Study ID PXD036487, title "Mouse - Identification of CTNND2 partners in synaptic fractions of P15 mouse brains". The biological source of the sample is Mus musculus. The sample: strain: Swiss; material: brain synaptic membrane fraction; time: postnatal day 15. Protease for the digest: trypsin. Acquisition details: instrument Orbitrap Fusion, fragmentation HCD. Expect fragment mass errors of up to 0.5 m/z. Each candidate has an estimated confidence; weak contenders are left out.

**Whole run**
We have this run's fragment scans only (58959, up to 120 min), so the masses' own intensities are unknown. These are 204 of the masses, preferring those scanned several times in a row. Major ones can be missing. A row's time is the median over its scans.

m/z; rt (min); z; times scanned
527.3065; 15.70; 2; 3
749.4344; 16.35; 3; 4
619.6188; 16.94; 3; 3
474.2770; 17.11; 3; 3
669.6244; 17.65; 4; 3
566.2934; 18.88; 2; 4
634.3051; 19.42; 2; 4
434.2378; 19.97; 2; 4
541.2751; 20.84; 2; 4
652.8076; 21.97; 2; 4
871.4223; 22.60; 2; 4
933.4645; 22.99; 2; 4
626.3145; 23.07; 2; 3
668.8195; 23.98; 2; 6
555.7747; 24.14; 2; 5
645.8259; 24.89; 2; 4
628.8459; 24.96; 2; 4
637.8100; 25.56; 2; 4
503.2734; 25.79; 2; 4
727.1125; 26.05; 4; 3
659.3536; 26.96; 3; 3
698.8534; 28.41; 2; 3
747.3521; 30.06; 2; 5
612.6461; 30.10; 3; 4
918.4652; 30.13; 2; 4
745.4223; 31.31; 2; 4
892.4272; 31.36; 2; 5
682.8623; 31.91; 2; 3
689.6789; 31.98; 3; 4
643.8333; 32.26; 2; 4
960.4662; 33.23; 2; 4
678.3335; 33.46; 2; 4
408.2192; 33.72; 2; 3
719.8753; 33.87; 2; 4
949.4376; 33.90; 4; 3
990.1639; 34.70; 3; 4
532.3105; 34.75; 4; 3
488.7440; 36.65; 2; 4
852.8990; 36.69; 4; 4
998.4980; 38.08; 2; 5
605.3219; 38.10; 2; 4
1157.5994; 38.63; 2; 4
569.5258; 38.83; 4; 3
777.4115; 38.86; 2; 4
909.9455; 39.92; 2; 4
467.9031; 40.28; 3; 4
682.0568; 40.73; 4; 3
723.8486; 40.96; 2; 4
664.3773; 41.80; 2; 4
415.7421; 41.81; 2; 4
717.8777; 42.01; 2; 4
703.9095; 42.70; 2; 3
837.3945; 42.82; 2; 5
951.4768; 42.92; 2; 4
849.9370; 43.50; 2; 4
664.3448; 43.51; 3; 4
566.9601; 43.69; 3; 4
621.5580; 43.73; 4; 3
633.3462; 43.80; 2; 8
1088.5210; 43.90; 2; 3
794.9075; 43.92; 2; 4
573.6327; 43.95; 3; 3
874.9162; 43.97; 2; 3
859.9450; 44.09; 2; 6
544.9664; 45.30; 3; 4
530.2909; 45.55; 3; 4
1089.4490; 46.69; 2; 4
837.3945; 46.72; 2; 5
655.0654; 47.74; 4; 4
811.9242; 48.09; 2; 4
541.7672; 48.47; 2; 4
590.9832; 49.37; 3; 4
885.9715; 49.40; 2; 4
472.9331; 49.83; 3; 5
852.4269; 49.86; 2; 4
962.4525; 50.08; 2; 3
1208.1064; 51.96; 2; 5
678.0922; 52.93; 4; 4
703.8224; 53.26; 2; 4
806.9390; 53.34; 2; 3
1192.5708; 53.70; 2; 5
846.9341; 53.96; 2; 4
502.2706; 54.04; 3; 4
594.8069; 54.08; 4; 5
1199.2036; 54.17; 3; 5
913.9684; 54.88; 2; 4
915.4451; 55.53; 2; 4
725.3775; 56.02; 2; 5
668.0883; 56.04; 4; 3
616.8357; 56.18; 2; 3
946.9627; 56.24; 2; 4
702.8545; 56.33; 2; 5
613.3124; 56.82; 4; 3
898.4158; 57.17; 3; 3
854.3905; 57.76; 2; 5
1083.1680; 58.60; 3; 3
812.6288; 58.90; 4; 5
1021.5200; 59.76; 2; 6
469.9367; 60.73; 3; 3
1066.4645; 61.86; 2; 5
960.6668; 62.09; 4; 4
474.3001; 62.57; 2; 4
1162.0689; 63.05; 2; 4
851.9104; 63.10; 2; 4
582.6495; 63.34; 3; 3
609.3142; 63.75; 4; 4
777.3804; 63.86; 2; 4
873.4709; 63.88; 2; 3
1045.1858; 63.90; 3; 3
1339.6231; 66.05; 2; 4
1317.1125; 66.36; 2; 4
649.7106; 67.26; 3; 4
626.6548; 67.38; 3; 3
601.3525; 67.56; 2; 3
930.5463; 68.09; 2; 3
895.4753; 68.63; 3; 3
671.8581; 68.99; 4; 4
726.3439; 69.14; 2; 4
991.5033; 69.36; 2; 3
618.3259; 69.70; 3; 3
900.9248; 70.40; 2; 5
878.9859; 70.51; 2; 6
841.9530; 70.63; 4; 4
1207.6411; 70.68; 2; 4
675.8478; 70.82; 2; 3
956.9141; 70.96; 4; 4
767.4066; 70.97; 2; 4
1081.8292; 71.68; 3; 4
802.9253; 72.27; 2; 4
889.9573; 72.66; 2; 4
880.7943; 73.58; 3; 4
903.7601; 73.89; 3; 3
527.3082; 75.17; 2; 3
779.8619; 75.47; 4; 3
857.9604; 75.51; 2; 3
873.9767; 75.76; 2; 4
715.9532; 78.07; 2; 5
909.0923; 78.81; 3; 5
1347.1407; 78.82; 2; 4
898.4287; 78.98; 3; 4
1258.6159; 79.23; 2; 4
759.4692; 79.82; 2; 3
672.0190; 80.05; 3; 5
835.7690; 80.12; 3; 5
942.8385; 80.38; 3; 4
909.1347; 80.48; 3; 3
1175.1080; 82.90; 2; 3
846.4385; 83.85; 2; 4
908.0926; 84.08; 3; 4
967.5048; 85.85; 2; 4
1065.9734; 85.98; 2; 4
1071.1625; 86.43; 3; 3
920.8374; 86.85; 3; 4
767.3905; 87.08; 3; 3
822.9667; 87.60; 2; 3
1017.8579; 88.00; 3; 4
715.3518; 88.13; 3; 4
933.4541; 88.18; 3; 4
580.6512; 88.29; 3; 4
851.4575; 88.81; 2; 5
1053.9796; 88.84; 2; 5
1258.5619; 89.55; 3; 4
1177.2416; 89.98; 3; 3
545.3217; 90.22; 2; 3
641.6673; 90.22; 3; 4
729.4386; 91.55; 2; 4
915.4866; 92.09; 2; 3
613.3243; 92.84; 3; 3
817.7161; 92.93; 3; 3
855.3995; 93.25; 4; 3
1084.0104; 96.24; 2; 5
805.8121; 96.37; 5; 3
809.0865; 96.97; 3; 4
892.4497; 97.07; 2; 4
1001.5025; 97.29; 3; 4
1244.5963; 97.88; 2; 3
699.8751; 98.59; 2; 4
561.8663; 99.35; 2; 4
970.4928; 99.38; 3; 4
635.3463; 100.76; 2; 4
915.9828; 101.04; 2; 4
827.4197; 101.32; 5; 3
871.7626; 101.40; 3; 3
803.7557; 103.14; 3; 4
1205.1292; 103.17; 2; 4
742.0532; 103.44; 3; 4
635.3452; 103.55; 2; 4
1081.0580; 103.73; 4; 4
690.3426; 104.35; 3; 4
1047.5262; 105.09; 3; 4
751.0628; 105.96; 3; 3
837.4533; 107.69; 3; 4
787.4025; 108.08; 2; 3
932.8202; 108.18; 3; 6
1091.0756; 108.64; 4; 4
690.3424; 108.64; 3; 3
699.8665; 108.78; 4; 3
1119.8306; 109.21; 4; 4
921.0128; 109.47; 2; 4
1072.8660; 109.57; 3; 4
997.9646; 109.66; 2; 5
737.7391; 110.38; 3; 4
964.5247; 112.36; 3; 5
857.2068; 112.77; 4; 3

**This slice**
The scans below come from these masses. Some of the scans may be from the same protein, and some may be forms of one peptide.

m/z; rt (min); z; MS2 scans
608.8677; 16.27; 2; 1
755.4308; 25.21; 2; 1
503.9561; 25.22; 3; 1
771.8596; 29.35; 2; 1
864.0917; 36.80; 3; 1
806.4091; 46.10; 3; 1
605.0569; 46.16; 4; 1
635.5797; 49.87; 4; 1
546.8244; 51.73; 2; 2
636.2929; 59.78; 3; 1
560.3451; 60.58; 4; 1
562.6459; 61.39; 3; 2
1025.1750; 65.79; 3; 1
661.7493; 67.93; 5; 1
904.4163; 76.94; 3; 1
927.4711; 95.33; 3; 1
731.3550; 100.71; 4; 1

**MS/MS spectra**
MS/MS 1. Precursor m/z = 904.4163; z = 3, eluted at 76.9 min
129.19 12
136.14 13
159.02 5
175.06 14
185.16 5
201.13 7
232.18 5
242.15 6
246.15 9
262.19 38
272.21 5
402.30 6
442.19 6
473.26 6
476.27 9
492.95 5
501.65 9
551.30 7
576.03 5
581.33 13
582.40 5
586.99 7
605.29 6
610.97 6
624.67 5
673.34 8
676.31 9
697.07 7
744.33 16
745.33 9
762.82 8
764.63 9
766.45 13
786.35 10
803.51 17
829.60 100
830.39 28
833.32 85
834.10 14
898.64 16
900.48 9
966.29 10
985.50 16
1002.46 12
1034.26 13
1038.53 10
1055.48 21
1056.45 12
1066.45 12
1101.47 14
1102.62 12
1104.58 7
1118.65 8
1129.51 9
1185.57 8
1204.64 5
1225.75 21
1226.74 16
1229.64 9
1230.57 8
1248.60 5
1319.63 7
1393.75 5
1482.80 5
Ions assigned:
175.06: y(1)
262.19: y(2)
605.29: y(5)
676.31: y(6)
476.27: y(8)^2
1066.45: y(9)
1229.64: y(10)
833.32: y(21)^3
1002.46: b(9)
501.65: b(9)^2
1101.47: b(10)
551.30: b(10)^2
1248.60: b(11)
624.67: b(11)^2
1319.63: b(12)
1482.80: b(13)
1225.75: b(21)^2
898.64: parent-H2O^3
136.14: imm. Y
1102.62: b(10) iso1
Sequence: VDMRDGQEAVFAYYDKFAVEDSR, very strong
Protein: Tenascin-R (Tnr, Q8BYI9)

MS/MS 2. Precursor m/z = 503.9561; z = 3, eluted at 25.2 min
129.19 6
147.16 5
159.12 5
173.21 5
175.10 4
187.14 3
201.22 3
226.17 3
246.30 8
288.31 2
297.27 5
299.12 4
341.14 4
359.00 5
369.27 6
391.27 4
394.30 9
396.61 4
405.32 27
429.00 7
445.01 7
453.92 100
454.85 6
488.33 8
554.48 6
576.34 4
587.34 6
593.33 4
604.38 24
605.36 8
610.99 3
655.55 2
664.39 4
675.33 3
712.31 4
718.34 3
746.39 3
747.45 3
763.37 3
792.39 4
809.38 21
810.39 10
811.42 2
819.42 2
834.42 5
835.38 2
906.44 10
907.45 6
Ions assigned:
175.10: y(1)
369.27: y(3)
712.31: y(7)
809.38: y(8)
405.32: y(8)^2
906.44: y(9)
453.92: y(9)^2
297.27: b(3)
394.30: b(4)
246.30: b(5)^2
604.38: b(6)
792.39: y(8)-NH3
587.34: b(6)-NH3
605.36: b(6) iso1
810.39: y(8) iso1
907.45: y(9) iso1
Sequence: KAPPPIPPGSQAPPR, very strong
Protein: Disks large-associated protein 3 (Dlgap3, Q6PFD5)

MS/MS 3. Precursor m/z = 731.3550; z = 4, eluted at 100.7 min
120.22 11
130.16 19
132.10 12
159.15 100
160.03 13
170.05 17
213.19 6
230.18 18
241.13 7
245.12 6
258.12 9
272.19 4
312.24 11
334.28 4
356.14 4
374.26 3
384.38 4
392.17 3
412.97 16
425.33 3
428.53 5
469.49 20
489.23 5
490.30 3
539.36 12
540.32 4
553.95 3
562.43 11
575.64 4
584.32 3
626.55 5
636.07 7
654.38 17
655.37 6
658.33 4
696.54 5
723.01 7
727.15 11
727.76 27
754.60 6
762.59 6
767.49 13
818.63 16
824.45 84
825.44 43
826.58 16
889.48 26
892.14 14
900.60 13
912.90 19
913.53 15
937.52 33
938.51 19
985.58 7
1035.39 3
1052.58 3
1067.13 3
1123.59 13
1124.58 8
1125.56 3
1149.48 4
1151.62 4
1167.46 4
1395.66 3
Ions assigned:
312.24: y(2)
425.33: y(3)
213.19: y(3)^2
539.36: y(4)
654.38: y(5)
767.49: y(6)
384.38: y(6)^2
824.45: y(7)
412.97: y(7)^2
937.52: y(8)
469.49: y(8)^2
1123.59: y(9)
562.43: y(9)^2
636.07: y(10)^2
889.48: y(22)^3
912.90: y(23)^3
258.12: b(2)
1052.58: b(9)
762.59: b(13)^2
900.60: b(15)^2
1149.48: b(10)-NH3
230.18: a(2)
727.15: parent-H2O^4
120.22: imm. F
159.15: imm. W
540.32: y(4) iso1
655.37: y(5) iso1
825.44: y(7) iso1
938.51: y(8) iso1
1124.58: y(9) iso1
Sequence: WADYRVGFGNLEDEFWLGLDNIHR, very strong
Protein: Tenascin-R (Tnr, Q8BYI9)

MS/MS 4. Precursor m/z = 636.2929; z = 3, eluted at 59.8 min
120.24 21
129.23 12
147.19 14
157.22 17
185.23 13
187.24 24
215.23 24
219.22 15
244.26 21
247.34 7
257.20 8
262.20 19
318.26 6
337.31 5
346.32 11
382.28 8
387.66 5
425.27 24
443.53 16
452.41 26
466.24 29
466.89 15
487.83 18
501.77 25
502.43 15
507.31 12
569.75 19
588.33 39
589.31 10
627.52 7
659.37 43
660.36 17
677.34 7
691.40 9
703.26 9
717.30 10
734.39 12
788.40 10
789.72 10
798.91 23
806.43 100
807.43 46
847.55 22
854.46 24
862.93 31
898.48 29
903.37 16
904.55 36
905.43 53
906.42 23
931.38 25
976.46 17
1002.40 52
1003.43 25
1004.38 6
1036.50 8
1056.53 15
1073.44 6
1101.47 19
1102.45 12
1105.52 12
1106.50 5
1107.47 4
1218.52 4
Relative to scan 1, this peptide measures about 804.37 Da lighter. Shared peaks include scan 1's b(9), b(9)^2 and b(10). Moved by the same mass: that scan's y(9) to 262.20 (y(2) here), y(10) to 425.27 (y(3) here).
Ions assigned:
147.19: y(1)
262.20: y(2)
425.27: y(3)
588.33: y(4)
659.37: y(5)
806.43: y(6)
905.43: y(7)
976.46: y(8)
1105.52: y(9)
703.26: y(12)^2
904.55: y(15)^2
215.23: b(2)
346.32: b(3)
931.38: b(8)
466.24: b(8)^2
1002.40: b(9)
501.77: b(9)^2
1101.47: b(10)
129.23: y(1)-H2O
244.26: y(2)-H2O
788.40: y(6)-H2O
187.24: a(2)
318.26: a(3)
120.24: imm. F
589.31: y(4) iso1
807.43: y(6) iso1
906.42: y(7) iso1
1003.43: b(9) iso1
1102.45: b(10) iso1
1106.50: y(9) iso1
Sequence: VDMRDGQEAVFAYYDK, very strong
Protein: Tenascin-R (Tnr, Q8BYI9)

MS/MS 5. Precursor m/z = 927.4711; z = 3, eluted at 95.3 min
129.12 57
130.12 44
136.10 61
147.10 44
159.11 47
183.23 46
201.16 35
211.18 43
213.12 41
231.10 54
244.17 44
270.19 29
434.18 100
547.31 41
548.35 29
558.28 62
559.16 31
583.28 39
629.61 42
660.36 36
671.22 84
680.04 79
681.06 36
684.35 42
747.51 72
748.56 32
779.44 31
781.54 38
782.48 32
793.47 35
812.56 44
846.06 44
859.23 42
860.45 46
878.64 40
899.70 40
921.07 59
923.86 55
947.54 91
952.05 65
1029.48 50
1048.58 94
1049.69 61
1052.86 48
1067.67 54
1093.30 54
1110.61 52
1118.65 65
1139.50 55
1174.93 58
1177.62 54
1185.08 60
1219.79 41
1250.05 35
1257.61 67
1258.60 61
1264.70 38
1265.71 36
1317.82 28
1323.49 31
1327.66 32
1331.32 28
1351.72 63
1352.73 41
Ions assigned:
147.10: y(1)
434.18: y(3)
547.31: y(4)
660.36: y(5)
747.51: y(6)
860.45: y(7)
947.54: y(8)
1048.58: y(9)
1177.62: y(10)
1264.70: y(11)
1351.72: y(12)
231.10: b(2)
1257.61: b(11)
680.04: b(12)^2
1317.82: b(24)^2
129.12: y(1)-H2O
1331.32: y(24)-H2O^2
213.12: b(2)-H2O
159.11: imm. W
748.56: y(6) iso1
1049.69: y(9) iso1
1258.60: b(11) iso1
1265.71: y(11) iso1
1352.73: y(12) iso1
Sequence: TELDSPRDLMVTASSETSISLIWTK, very strong
Protein: Tenascin-R (Tnr, Q8BYI9)

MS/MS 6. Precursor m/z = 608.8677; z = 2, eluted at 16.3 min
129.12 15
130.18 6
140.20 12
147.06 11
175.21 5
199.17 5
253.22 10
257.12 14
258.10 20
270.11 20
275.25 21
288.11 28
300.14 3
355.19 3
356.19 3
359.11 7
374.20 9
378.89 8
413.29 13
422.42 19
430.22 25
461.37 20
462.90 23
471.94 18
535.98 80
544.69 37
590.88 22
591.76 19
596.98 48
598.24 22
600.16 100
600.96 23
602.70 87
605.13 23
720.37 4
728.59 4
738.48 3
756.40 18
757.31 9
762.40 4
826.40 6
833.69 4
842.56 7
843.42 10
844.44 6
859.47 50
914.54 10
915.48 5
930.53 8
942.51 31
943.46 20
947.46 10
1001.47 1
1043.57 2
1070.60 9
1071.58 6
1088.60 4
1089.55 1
Ions assigned:
147.06: y(1)
275.25: y(2)
374.20: y(3)
461.37: y(4)
598.24: y(5)
300.14: y(5)^2
947.46: y(8)
270.11: b(2)
756.40: b(6)
378.89: b(6)^2
843.42: b(7)
422.42: b(7)^2
942.51: b(8)
471.94: b(8)^2
1070.60: b(9)
535.98: b(9)^2
129.12: y(1)-H2O
257.12: y(2)-H2O
258.10: y(2)-NH3
356.19: y(3)-H2O
930.53: y(8)-NH3
253.22: b(2)-NH3
738.48: b(6)-H2O
826.40: b(7)-NH3
914.54: a(8)
600.16: parent-H2O^2
757.31: b(6) iso1
844.44: b(7) iso1
943.46: b(8) iso1
1071.58: b(9) iso1
Sequence: IRHLVHSVQK, very strong
Protein: Disks large-associated protein 3 (Dlgap3, Q6PFD5) (or a close relative)

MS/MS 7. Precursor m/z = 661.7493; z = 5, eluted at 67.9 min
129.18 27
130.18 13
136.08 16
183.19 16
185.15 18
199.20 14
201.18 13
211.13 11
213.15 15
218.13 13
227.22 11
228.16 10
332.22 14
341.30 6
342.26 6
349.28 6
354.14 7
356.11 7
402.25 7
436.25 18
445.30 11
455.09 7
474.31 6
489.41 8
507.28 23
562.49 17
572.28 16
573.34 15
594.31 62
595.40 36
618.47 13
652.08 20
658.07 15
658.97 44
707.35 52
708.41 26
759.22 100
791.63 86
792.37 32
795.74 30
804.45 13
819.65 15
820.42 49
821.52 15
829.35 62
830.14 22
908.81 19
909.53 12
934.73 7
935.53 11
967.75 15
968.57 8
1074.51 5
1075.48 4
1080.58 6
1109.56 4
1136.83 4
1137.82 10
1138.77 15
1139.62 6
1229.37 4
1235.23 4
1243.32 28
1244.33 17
Ions assigned:
349.28: y(3)
436.25: y(4)
507.28: y(5)
594.31: y(6)
707.35: y(7)
354.14: y(7)^2
820.42: y(8)
934.73: y(27)^3
213.15: b(2)
455.09: b(8)^2
562.49: b(11)^2
967.75: b(18)^2
759.22: b(21)^3
791.63: b(22)^3
1243.32: b(23)^2
829.35: b(23)^3
129.18: y(1)-H2O
332.22: y(3)-NH3
489.41: y(5)-H2O
819.65: y(15)-H2O^2
185.15: a(2)
136.08: imm. Y
708.41: y(7) iso1
821.52: y(8) iso1
Sequence: VLYKLPGHAGSINEVAFHPDEPIILSASSDK, very strong
Protein: U5 small nuclear ribonucleoprotein 40 kDa protein (Snrnp40, Q6PE01)

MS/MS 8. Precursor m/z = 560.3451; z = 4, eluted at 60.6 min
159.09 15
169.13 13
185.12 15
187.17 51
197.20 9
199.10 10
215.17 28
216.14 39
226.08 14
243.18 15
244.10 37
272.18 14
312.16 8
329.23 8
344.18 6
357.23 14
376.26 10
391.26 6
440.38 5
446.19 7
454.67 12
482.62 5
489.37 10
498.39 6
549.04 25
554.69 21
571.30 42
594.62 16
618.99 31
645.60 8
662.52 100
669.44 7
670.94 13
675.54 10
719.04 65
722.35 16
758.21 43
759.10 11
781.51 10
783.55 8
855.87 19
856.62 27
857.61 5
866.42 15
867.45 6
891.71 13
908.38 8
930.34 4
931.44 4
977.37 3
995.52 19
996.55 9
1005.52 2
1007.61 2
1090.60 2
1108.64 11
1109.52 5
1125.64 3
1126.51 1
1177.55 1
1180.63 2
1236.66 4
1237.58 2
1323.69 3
Ions assigned:
244.10: y(4)^2
781.51: y(7)
391.26: y(7)^2
758.21: y(14)^2
855.87: y(16)^2
571.30: y(16)^3
891.71: y(17)^2
675.54: y(19)^3
215.17: b(2)
344.18: b(3)
243.18: y(2)-NH3
197.20: b(2)-H2O
187.17: a(2)
Sequence: TLELAPVPPRASPKPPTLIIK, strong
Protein: Disks large-associated protein 3 (Dlgap3, Q6PFD5)

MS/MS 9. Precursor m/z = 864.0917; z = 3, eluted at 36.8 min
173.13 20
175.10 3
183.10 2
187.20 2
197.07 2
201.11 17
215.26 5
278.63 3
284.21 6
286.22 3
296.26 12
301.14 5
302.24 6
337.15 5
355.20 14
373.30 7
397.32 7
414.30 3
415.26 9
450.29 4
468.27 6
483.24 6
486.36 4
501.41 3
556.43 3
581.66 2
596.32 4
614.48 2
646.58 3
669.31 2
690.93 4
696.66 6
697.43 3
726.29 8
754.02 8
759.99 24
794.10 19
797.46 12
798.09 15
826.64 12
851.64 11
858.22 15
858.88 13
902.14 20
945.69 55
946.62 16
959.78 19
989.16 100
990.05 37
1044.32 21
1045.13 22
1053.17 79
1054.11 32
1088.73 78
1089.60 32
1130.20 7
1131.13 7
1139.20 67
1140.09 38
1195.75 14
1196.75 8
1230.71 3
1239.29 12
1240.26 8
Ions assigned:
175.10: y(1)
556.43: y(5)
278.63: y(5)^2
414.30: y(8)^2
646.58: y(12)^2
794.10: y(15)^2
851.64: y(16)^2
902.14: y(17)^2
945.69: y(18)^2
989.16: y(19)^2
1053.17: y(20)^2
1088.73: y(21)^2
1139.20: y(22)^2
759.99: y(22)^3
1195.75: y(23)^2
797.46: y(23)^3
1239.29: y(24)^2
826.64: y(24)^3
201.11: b(2)
415.26: b(4)
486.36: b(5)
614.48: b(6)
183.10: b(2)-H2O
296.26: b(3)-H2O
397.32: b(4)-H2O
468.27: b(5)-H2O
596.32: b(6)-H2O
173.13: a(2)
286.22: a(3)
858.22: parent-H2O^3
Sequence: ISITAQSSTDSAHESFTAAEGPARR, very strong
Protein: Disks large-associated protein 3 (Dlgap3, Q6PFD5)

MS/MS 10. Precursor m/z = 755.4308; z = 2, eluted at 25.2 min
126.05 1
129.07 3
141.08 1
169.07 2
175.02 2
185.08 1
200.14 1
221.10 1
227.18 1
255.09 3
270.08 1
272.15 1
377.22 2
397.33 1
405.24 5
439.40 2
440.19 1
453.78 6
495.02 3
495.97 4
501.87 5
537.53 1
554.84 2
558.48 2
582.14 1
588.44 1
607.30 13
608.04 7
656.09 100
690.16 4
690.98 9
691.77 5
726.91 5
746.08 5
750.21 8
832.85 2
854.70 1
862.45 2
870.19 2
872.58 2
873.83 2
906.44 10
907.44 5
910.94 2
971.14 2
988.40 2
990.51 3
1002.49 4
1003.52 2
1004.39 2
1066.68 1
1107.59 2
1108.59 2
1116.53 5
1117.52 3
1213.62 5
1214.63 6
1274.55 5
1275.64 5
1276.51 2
Same neutral mass as scan 2, in a different charge state and at about the same time. Recurring here: scan 2's y(8)^2, y(9) and y(9)^2.
Ions assigned:
405.24: y(8)^2
906.44: y(9)
453.78: y(9)^2
1116.53: y(11)
1213.62: y(12)
607.30: y(12)^2
656.09: y(13)^2
690.98: y(14)^2
255.09: y(2)-NH3
1002.49: y(10)-NH3
907.44: y(9) iso1
1003.52: y(10)-NH3 iso1
1117.52: y(11) iso1
Sequence: KAPPPIPPGSQAPPR, very strong
Protein: Disks large-associated protein 3 (Dlgap3, Q6PFD5)

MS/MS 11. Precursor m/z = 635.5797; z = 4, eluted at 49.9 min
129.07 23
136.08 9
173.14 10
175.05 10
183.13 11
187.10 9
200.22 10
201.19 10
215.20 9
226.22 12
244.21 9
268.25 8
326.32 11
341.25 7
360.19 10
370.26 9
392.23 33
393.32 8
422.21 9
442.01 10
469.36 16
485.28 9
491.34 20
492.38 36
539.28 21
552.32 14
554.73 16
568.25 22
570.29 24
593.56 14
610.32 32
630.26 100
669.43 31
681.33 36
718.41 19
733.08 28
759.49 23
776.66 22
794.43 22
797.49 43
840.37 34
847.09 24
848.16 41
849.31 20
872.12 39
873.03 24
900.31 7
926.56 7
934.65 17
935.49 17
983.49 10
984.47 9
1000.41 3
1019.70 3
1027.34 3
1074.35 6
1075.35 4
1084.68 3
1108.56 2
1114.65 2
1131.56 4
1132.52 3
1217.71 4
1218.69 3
Ions assigned:
392.23: y(4)
539.28: y(5)
610.32: y(6)
681.33: y(7)
341.25: y(7)^2
794.43: y(8)
1019.70: y(10)
1217.71: y(12)
776.66: y(15)^2
848.16: y(17)^2
935.49: y(19)^2
370.26: b(4)
469.36: b(5)
570.29: b(6)
669.43: b(7)
422.21: b(9)^2
1000.41: b(21)^2
1074.35: b(22)^2
926.56: y(19)-H2O^2
552.32: b(6)-H2O
129.07: y(1)-H2O or b(3)^2
393.32: y(4) iso1
1218.69: y(12) iso1
Sequence: KGAIVTVSSGSCCKPTPQLAAFSASK selected as M+1, strong
Protein: Inactive hydroxysteroid dehydrogenase-like protein 1 (Hsdl1, Q8BTX9)

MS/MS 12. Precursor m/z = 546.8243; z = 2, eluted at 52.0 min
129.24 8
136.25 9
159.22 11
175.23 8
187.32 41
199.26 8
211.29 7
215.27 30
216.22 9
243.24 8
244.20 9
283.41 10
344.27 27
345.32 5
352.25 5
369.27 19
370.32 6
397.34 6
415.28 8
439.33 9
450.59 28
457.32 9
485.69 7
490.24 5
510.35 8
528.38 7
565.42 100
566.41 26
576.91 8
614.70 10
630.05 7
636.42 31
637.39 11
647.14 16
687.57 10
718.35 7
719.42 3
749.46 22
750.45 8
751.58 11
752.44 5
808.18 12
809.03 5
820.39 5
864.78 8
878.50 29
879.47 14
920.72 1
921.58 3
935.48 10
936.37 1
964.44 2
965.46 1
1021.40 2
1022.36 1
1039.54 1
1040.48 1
Compared with scan 8, the neutral mass is about 1145.72 Da lighter. The peaks in common include scan 8's b(2) and b(3). Moved by the same mass, divided by the ion's charge: that scan's y(16)^2 to 283.41 (y(5)^2 here).
Ions assigned:
175.23: y(1)
369.27: y(3)
565.42: y(5)
283.41: y(5)^2
636.42: y(6)
749.46: y(7)
878.50: y(8)
215.27: b(2)
344.27: b(3)
457.32: b(4)
528.38: b(5)
352.25: y(3)-NH3
439.33: b(4)-H2O
510.35: b(5)-H2O
187.32: a(2)
370.32: y(3) iso1
566.41: y(5) iso1
637.39: y(6) iso1
750.45: y(7) iso1
879.47: y(8) iso1
Sequence: TLELAPVPPR, very strong
Protein: Disks large-associated protein 3 (Dlgap3, Q6PFD5)

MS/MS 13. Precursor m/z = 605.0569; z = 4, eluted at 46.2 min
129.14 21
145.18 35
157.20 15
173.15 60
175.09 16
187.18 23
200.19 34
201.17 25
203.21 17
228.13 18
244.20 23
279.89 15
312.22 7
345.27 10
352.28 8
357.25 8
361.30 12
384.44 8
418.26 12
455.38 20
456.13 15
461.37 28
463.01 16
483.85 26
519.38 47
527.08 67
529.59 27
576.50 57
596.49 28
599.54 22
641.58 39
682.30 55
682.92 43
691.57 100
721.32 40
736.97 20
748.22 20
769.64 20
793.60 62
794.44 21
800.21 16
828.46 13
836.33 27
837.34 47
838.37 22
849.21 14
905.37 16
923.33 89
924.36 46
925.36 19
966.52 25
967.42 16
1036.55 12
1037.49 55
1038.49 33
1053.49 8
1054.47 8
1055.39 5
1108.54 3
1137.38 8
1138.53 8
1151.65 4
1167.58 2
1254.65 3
Ions assigned:
175.09: y(1)
145.18: y(2)^2
418.26: y(3)
519.38: y(4)
721.32: y(6)
361.30: y(6)^2
836.33: y(7)
923.33: y(8)
1036.55: y(9)
1137.38: y(10)
463.01: b(8)^2
527.08: b(9)^2
1151.65: b(10)
576.50: b(10)^2
691.57: b(12)^2
461.37: b(12)^3
748.22: b(13)^2
849.21: b(15)^2
157.20: y(1)-H2O
905.37: y(8)-H2O
924.36: y(8) iso1
Sequence: KWRPSIGVQVETISDSDTENR, very strong
Protein: Disks large-associated protein 3 (Dlgap3, Q6PFD5)

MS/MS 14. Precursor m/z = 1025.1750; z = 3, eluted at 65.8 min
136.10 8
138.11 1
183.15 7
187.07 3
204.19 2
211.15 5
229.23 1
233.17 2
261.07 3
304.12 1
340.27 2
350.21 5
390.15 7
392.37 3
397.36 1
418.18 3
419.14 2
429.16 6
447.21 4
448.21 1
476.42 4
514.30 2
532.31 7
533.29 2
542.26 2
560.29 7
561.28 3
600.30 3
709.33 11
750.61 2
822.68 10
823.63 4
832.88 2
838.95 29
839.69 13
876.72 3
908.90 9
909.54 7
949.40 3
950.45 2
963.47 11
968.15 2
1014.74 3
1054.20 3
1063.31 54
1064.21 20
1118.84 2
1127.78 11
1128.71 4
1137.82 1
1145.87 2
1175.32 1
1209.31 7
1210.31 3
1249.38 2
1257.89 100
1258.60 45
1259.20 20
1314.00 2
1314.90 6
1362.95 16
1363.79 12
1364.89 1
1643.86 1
Ions assigned:
532.31: y(5)
392.37: y(8)^2
476.42: y(10)^2
1643.86: y(18)
822.68: y(18)^2
1014.74: y(22)^2
1063.31: y(23)^2
709.33: y(23)^3
1127.78: y(24)^2
1209.31: y(25)^2
1257.89: y(26)^2
838.95: y(26)^3
876.72: y(27)^3
1362.95: y(28)^2
908.90: y(28)^3
963.47: y(29)^3
187.07: b(2)
350.21: b(3)
447.21: b(4)
560.29: b(5)
949.40: b(8)
429.16: b(4)-H2O
542.26: b(5)-H2O
136.10: imm. Y
448.21: b(4) iso1
533.29: y(5) iso1
561.28: b(5) iso1
950.45: b(8) iso1
Sequence: EGYPLPYEPPATDGSPGPTPVPAPGPGSGRR, strong
Protein: Disks large-associated protein 3 (Dlgap3, Q6PFD5)

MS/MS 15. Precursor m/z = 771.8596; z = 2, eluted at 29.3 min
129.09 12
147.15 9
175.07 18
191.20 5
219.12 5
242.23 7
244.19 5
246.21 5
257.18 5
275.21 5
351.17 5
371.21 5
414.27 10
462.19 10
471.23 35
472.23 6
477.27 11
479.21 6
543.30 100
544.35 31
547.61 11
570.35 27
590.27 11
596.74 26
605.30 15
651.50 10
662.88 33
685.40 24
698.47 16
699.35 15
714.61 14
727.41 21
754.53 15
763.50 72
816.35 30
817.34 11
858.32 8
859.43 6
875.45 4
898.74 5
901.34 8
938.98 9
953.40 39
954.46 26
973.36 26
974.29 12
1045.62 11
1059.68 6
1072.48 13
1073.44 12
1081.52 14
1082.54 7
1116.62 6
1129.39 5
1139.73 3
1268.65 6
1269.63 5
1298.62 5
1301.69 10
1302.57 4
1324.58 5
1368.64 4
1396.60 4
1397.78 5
Ions assigned:
175.07: y(1)
246.21: y(2)
414.27: y(4)
471.23: y(5)
570.35: y(6)
685.40: y(7)
816.35: y(8)
953.40: y(9)
477.27: y(9)^2
1081.52: y(10)
605.30: y(11)^2
1324.58: y(12)
662.88: y(12)^2
698.47: y(13)^2
219.12: b(2)
462.19: b(4)
590.27: b(5)
727.41: b(6)
858.32: b(7)
973.36: b(8)
1072.48: b(9)
1129.39: b(10)
1368.64: b(13)
191.20: a(2)
472.23: y(5) iso1
817.34: y(8) iso1
954.46: y(9) iso1
974.29: b(8) iso1
1082.54: y(10) iso1
Sequence: FADQQHMDVGPAAR, very strong
Protein: Disks large-associated protein 3 (Dlgap3, Q6PFD5)

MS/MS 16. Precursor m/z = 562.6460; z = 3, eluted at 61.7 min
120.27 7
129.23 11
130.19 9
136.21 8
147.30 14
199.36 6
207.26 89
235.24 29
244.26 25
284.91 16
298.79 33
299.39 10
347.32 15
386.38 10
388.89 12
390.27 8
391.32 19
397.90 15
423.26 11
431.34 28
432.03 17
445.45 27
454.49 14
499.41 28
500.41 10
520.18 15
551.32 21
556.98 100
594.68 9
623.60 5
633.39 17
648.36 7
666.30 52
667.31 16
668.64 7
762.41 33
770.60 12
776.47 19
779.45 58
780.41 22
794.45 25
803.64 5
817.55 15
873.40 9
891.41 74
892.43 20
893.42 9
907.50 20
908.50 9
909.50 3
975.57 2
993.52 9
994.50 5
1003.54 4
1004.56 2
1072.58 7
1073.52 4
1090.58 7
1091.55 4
Ions assigned:
423.26: y(3)
551.32: y(4)
666.30: y(5)
390.27: y(6)^2
993.52: y(8)
1090.58: y(9)
594.68: y(10)^2
520.18: y(13)^3
499.41: b(5)
298.79: b(6)^2
347.32: b(7)^2
794.45: b(8)
397.90: b(8)^2
907.50: b(9)
454.49: b(9)^2
648.36: y(5)-H2O
762.41: y(6)-NH3
975.57: y(8)-H2O
1072.58: y(9)-H2O
776.47: b(8)-H2O
388.89: b(8)-H2O^2
445.45: b(9)-H2O^2
1003.54: b(10)-NH3
770.60: b(14)^2 or y(13)-H2O^2
779.45: y(6) or y(13)^2
556.98: parent-H2O^3
120.27: imm. F
500.41: b(5) iso1
667.31: y(5) iso1
908.50: b(9) iso1
994.50: y(8) iso1
1004.56: b(10)-NH3 iso1
1091.55: y(9) iso1
Sequence: GATRLPPTLLDQFEK, very strong
Protein: Disks large-associated protein 3 (Dlgap3, Q6PFD5)

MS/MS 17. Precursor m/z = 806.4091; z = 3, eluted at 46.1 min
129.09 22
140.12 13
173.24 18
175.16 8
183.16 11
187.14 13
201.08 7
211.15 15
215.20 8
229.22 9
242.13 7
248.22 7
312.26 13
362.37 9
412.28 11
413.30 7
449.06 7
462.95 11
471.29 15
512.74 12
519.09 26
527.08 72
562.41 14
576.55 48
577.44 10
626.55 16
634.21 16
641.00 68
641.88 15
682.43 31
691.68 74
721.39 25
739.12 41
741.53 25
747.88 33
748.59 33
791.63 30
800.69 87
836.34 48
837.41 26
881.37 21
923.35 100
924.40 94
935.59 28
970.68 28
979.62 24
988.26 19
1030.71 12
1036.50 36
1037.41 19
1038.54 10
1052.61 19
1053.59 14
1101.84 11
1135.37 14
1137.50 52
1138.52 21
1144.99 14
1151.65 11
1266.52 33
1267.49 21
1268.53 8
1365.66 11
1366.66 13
The same neutral mass as scan 13, in a different charge state and at about the same time. Recurring here: that scan's b(10)^2, b(12)^2, y(1), y(6), y(7), y(8), y(9) and y(10).
Ions assigned:
175.16: y(1)
634.21: y(5)
721.39: y(6)
836.34: y(7)
923.35: y(8)
1036.50: y(9)
1137.50: y(10)
1266.52: y(11)
1365.66: y(12)
1144.99: y(20)^2
471.29: b(3)
462.95: b(8)^2
1052.61: b(9)
527.08: b(9)^2
1151.65: b(10)
576.55: b(10)^2
641.00: b(11)^2
691.68: b(12)^2
791.63: b(14)^2
682.43: b(12)-H2O^2
739.12: b(13)-H2O^2
800.69: parent-H2O^3
837.41: y(7) iso1
1037.41: y(9) iso1
1053.59: b(9) iso1
1138.52: y(10) iso1
1267.49: y(11) iso1
Sequence: KWRPSIGVQVETISDSDTENR, very strong
Protein: Disks large-associated protein 3 (Dlgap3, Q6PFD5)

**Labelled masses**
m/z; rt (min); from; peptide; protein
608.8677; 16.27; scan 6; IRHLVHSVQK; Dlgap3 (or a close relative)
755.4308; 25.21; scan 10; KAPPPIPPGSQAPPR; Dlgap3
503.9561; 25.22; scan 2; KAPPPIPPGSQAPPR; Dlgap3
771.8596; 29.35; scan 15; FADQQHMDVGPAAR; Dlgap3
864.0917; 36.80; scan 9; ISITAQSSTDSAHESFTAAEGPARR; Dlgap3
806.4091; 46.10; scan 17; KWRPSIGVQVETISDSDTENR; Dlgap3
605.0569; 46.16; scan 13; KWRPSIGVQVETISDSDTENR; Dlgap3
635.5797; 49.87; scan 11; KGAIVTVSSGSCCKPTPQLAAFSASK selected as M+1; Hsdl1
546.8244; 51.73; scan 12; TLELAPVPPR; Dlgap3
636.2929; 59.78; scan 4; VDMRDGQEAVFAYYDK; Tnr
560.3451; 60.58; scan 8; TLELAPVPPRASPKPPTLIIK; Dlgap3
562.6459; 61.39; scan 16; GATRLPPTLLDQFEK; Dlgap3
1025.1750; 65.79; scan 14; EGYPLPYEPPATDGSPGPTPVPAPGPGSGRR; Dlgap3
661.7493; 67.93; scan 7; VLYKLPGHAGSINEVAFHPDEPIILSASSDK; Snrnp40
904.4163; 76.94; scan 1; VDMRDGQEAVFAYYDKFAVEDSR; Tnr
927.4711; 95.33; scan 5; TELDSPRDLMVTASSETSISLIWTK; Tnr
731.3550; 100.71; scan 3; WADYRVGFGNLEDEFWLGLDNIHR; Tnr

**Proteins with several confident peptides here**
- Scans 1, 3, 4 and 5: 4 peptides of Tenascin-R (Tnr, Q8BYI9). These scans cover residues 684-708, 1194-1217 and 1228-1250 of its 1358 residues.
- Scans 2, 6, 8, 9, 10, 12, 13, 14, 15, 16 and 17: 9 peptides of Disks large-associated protein 3 (Dlgap3, Q6PFD5). These scans cover residues 17-30, 114-128, 169-178, 537-576, 592-612, 628-648 and 739-769 of its 977 residues. 1 of the peptides could also come from a close relative.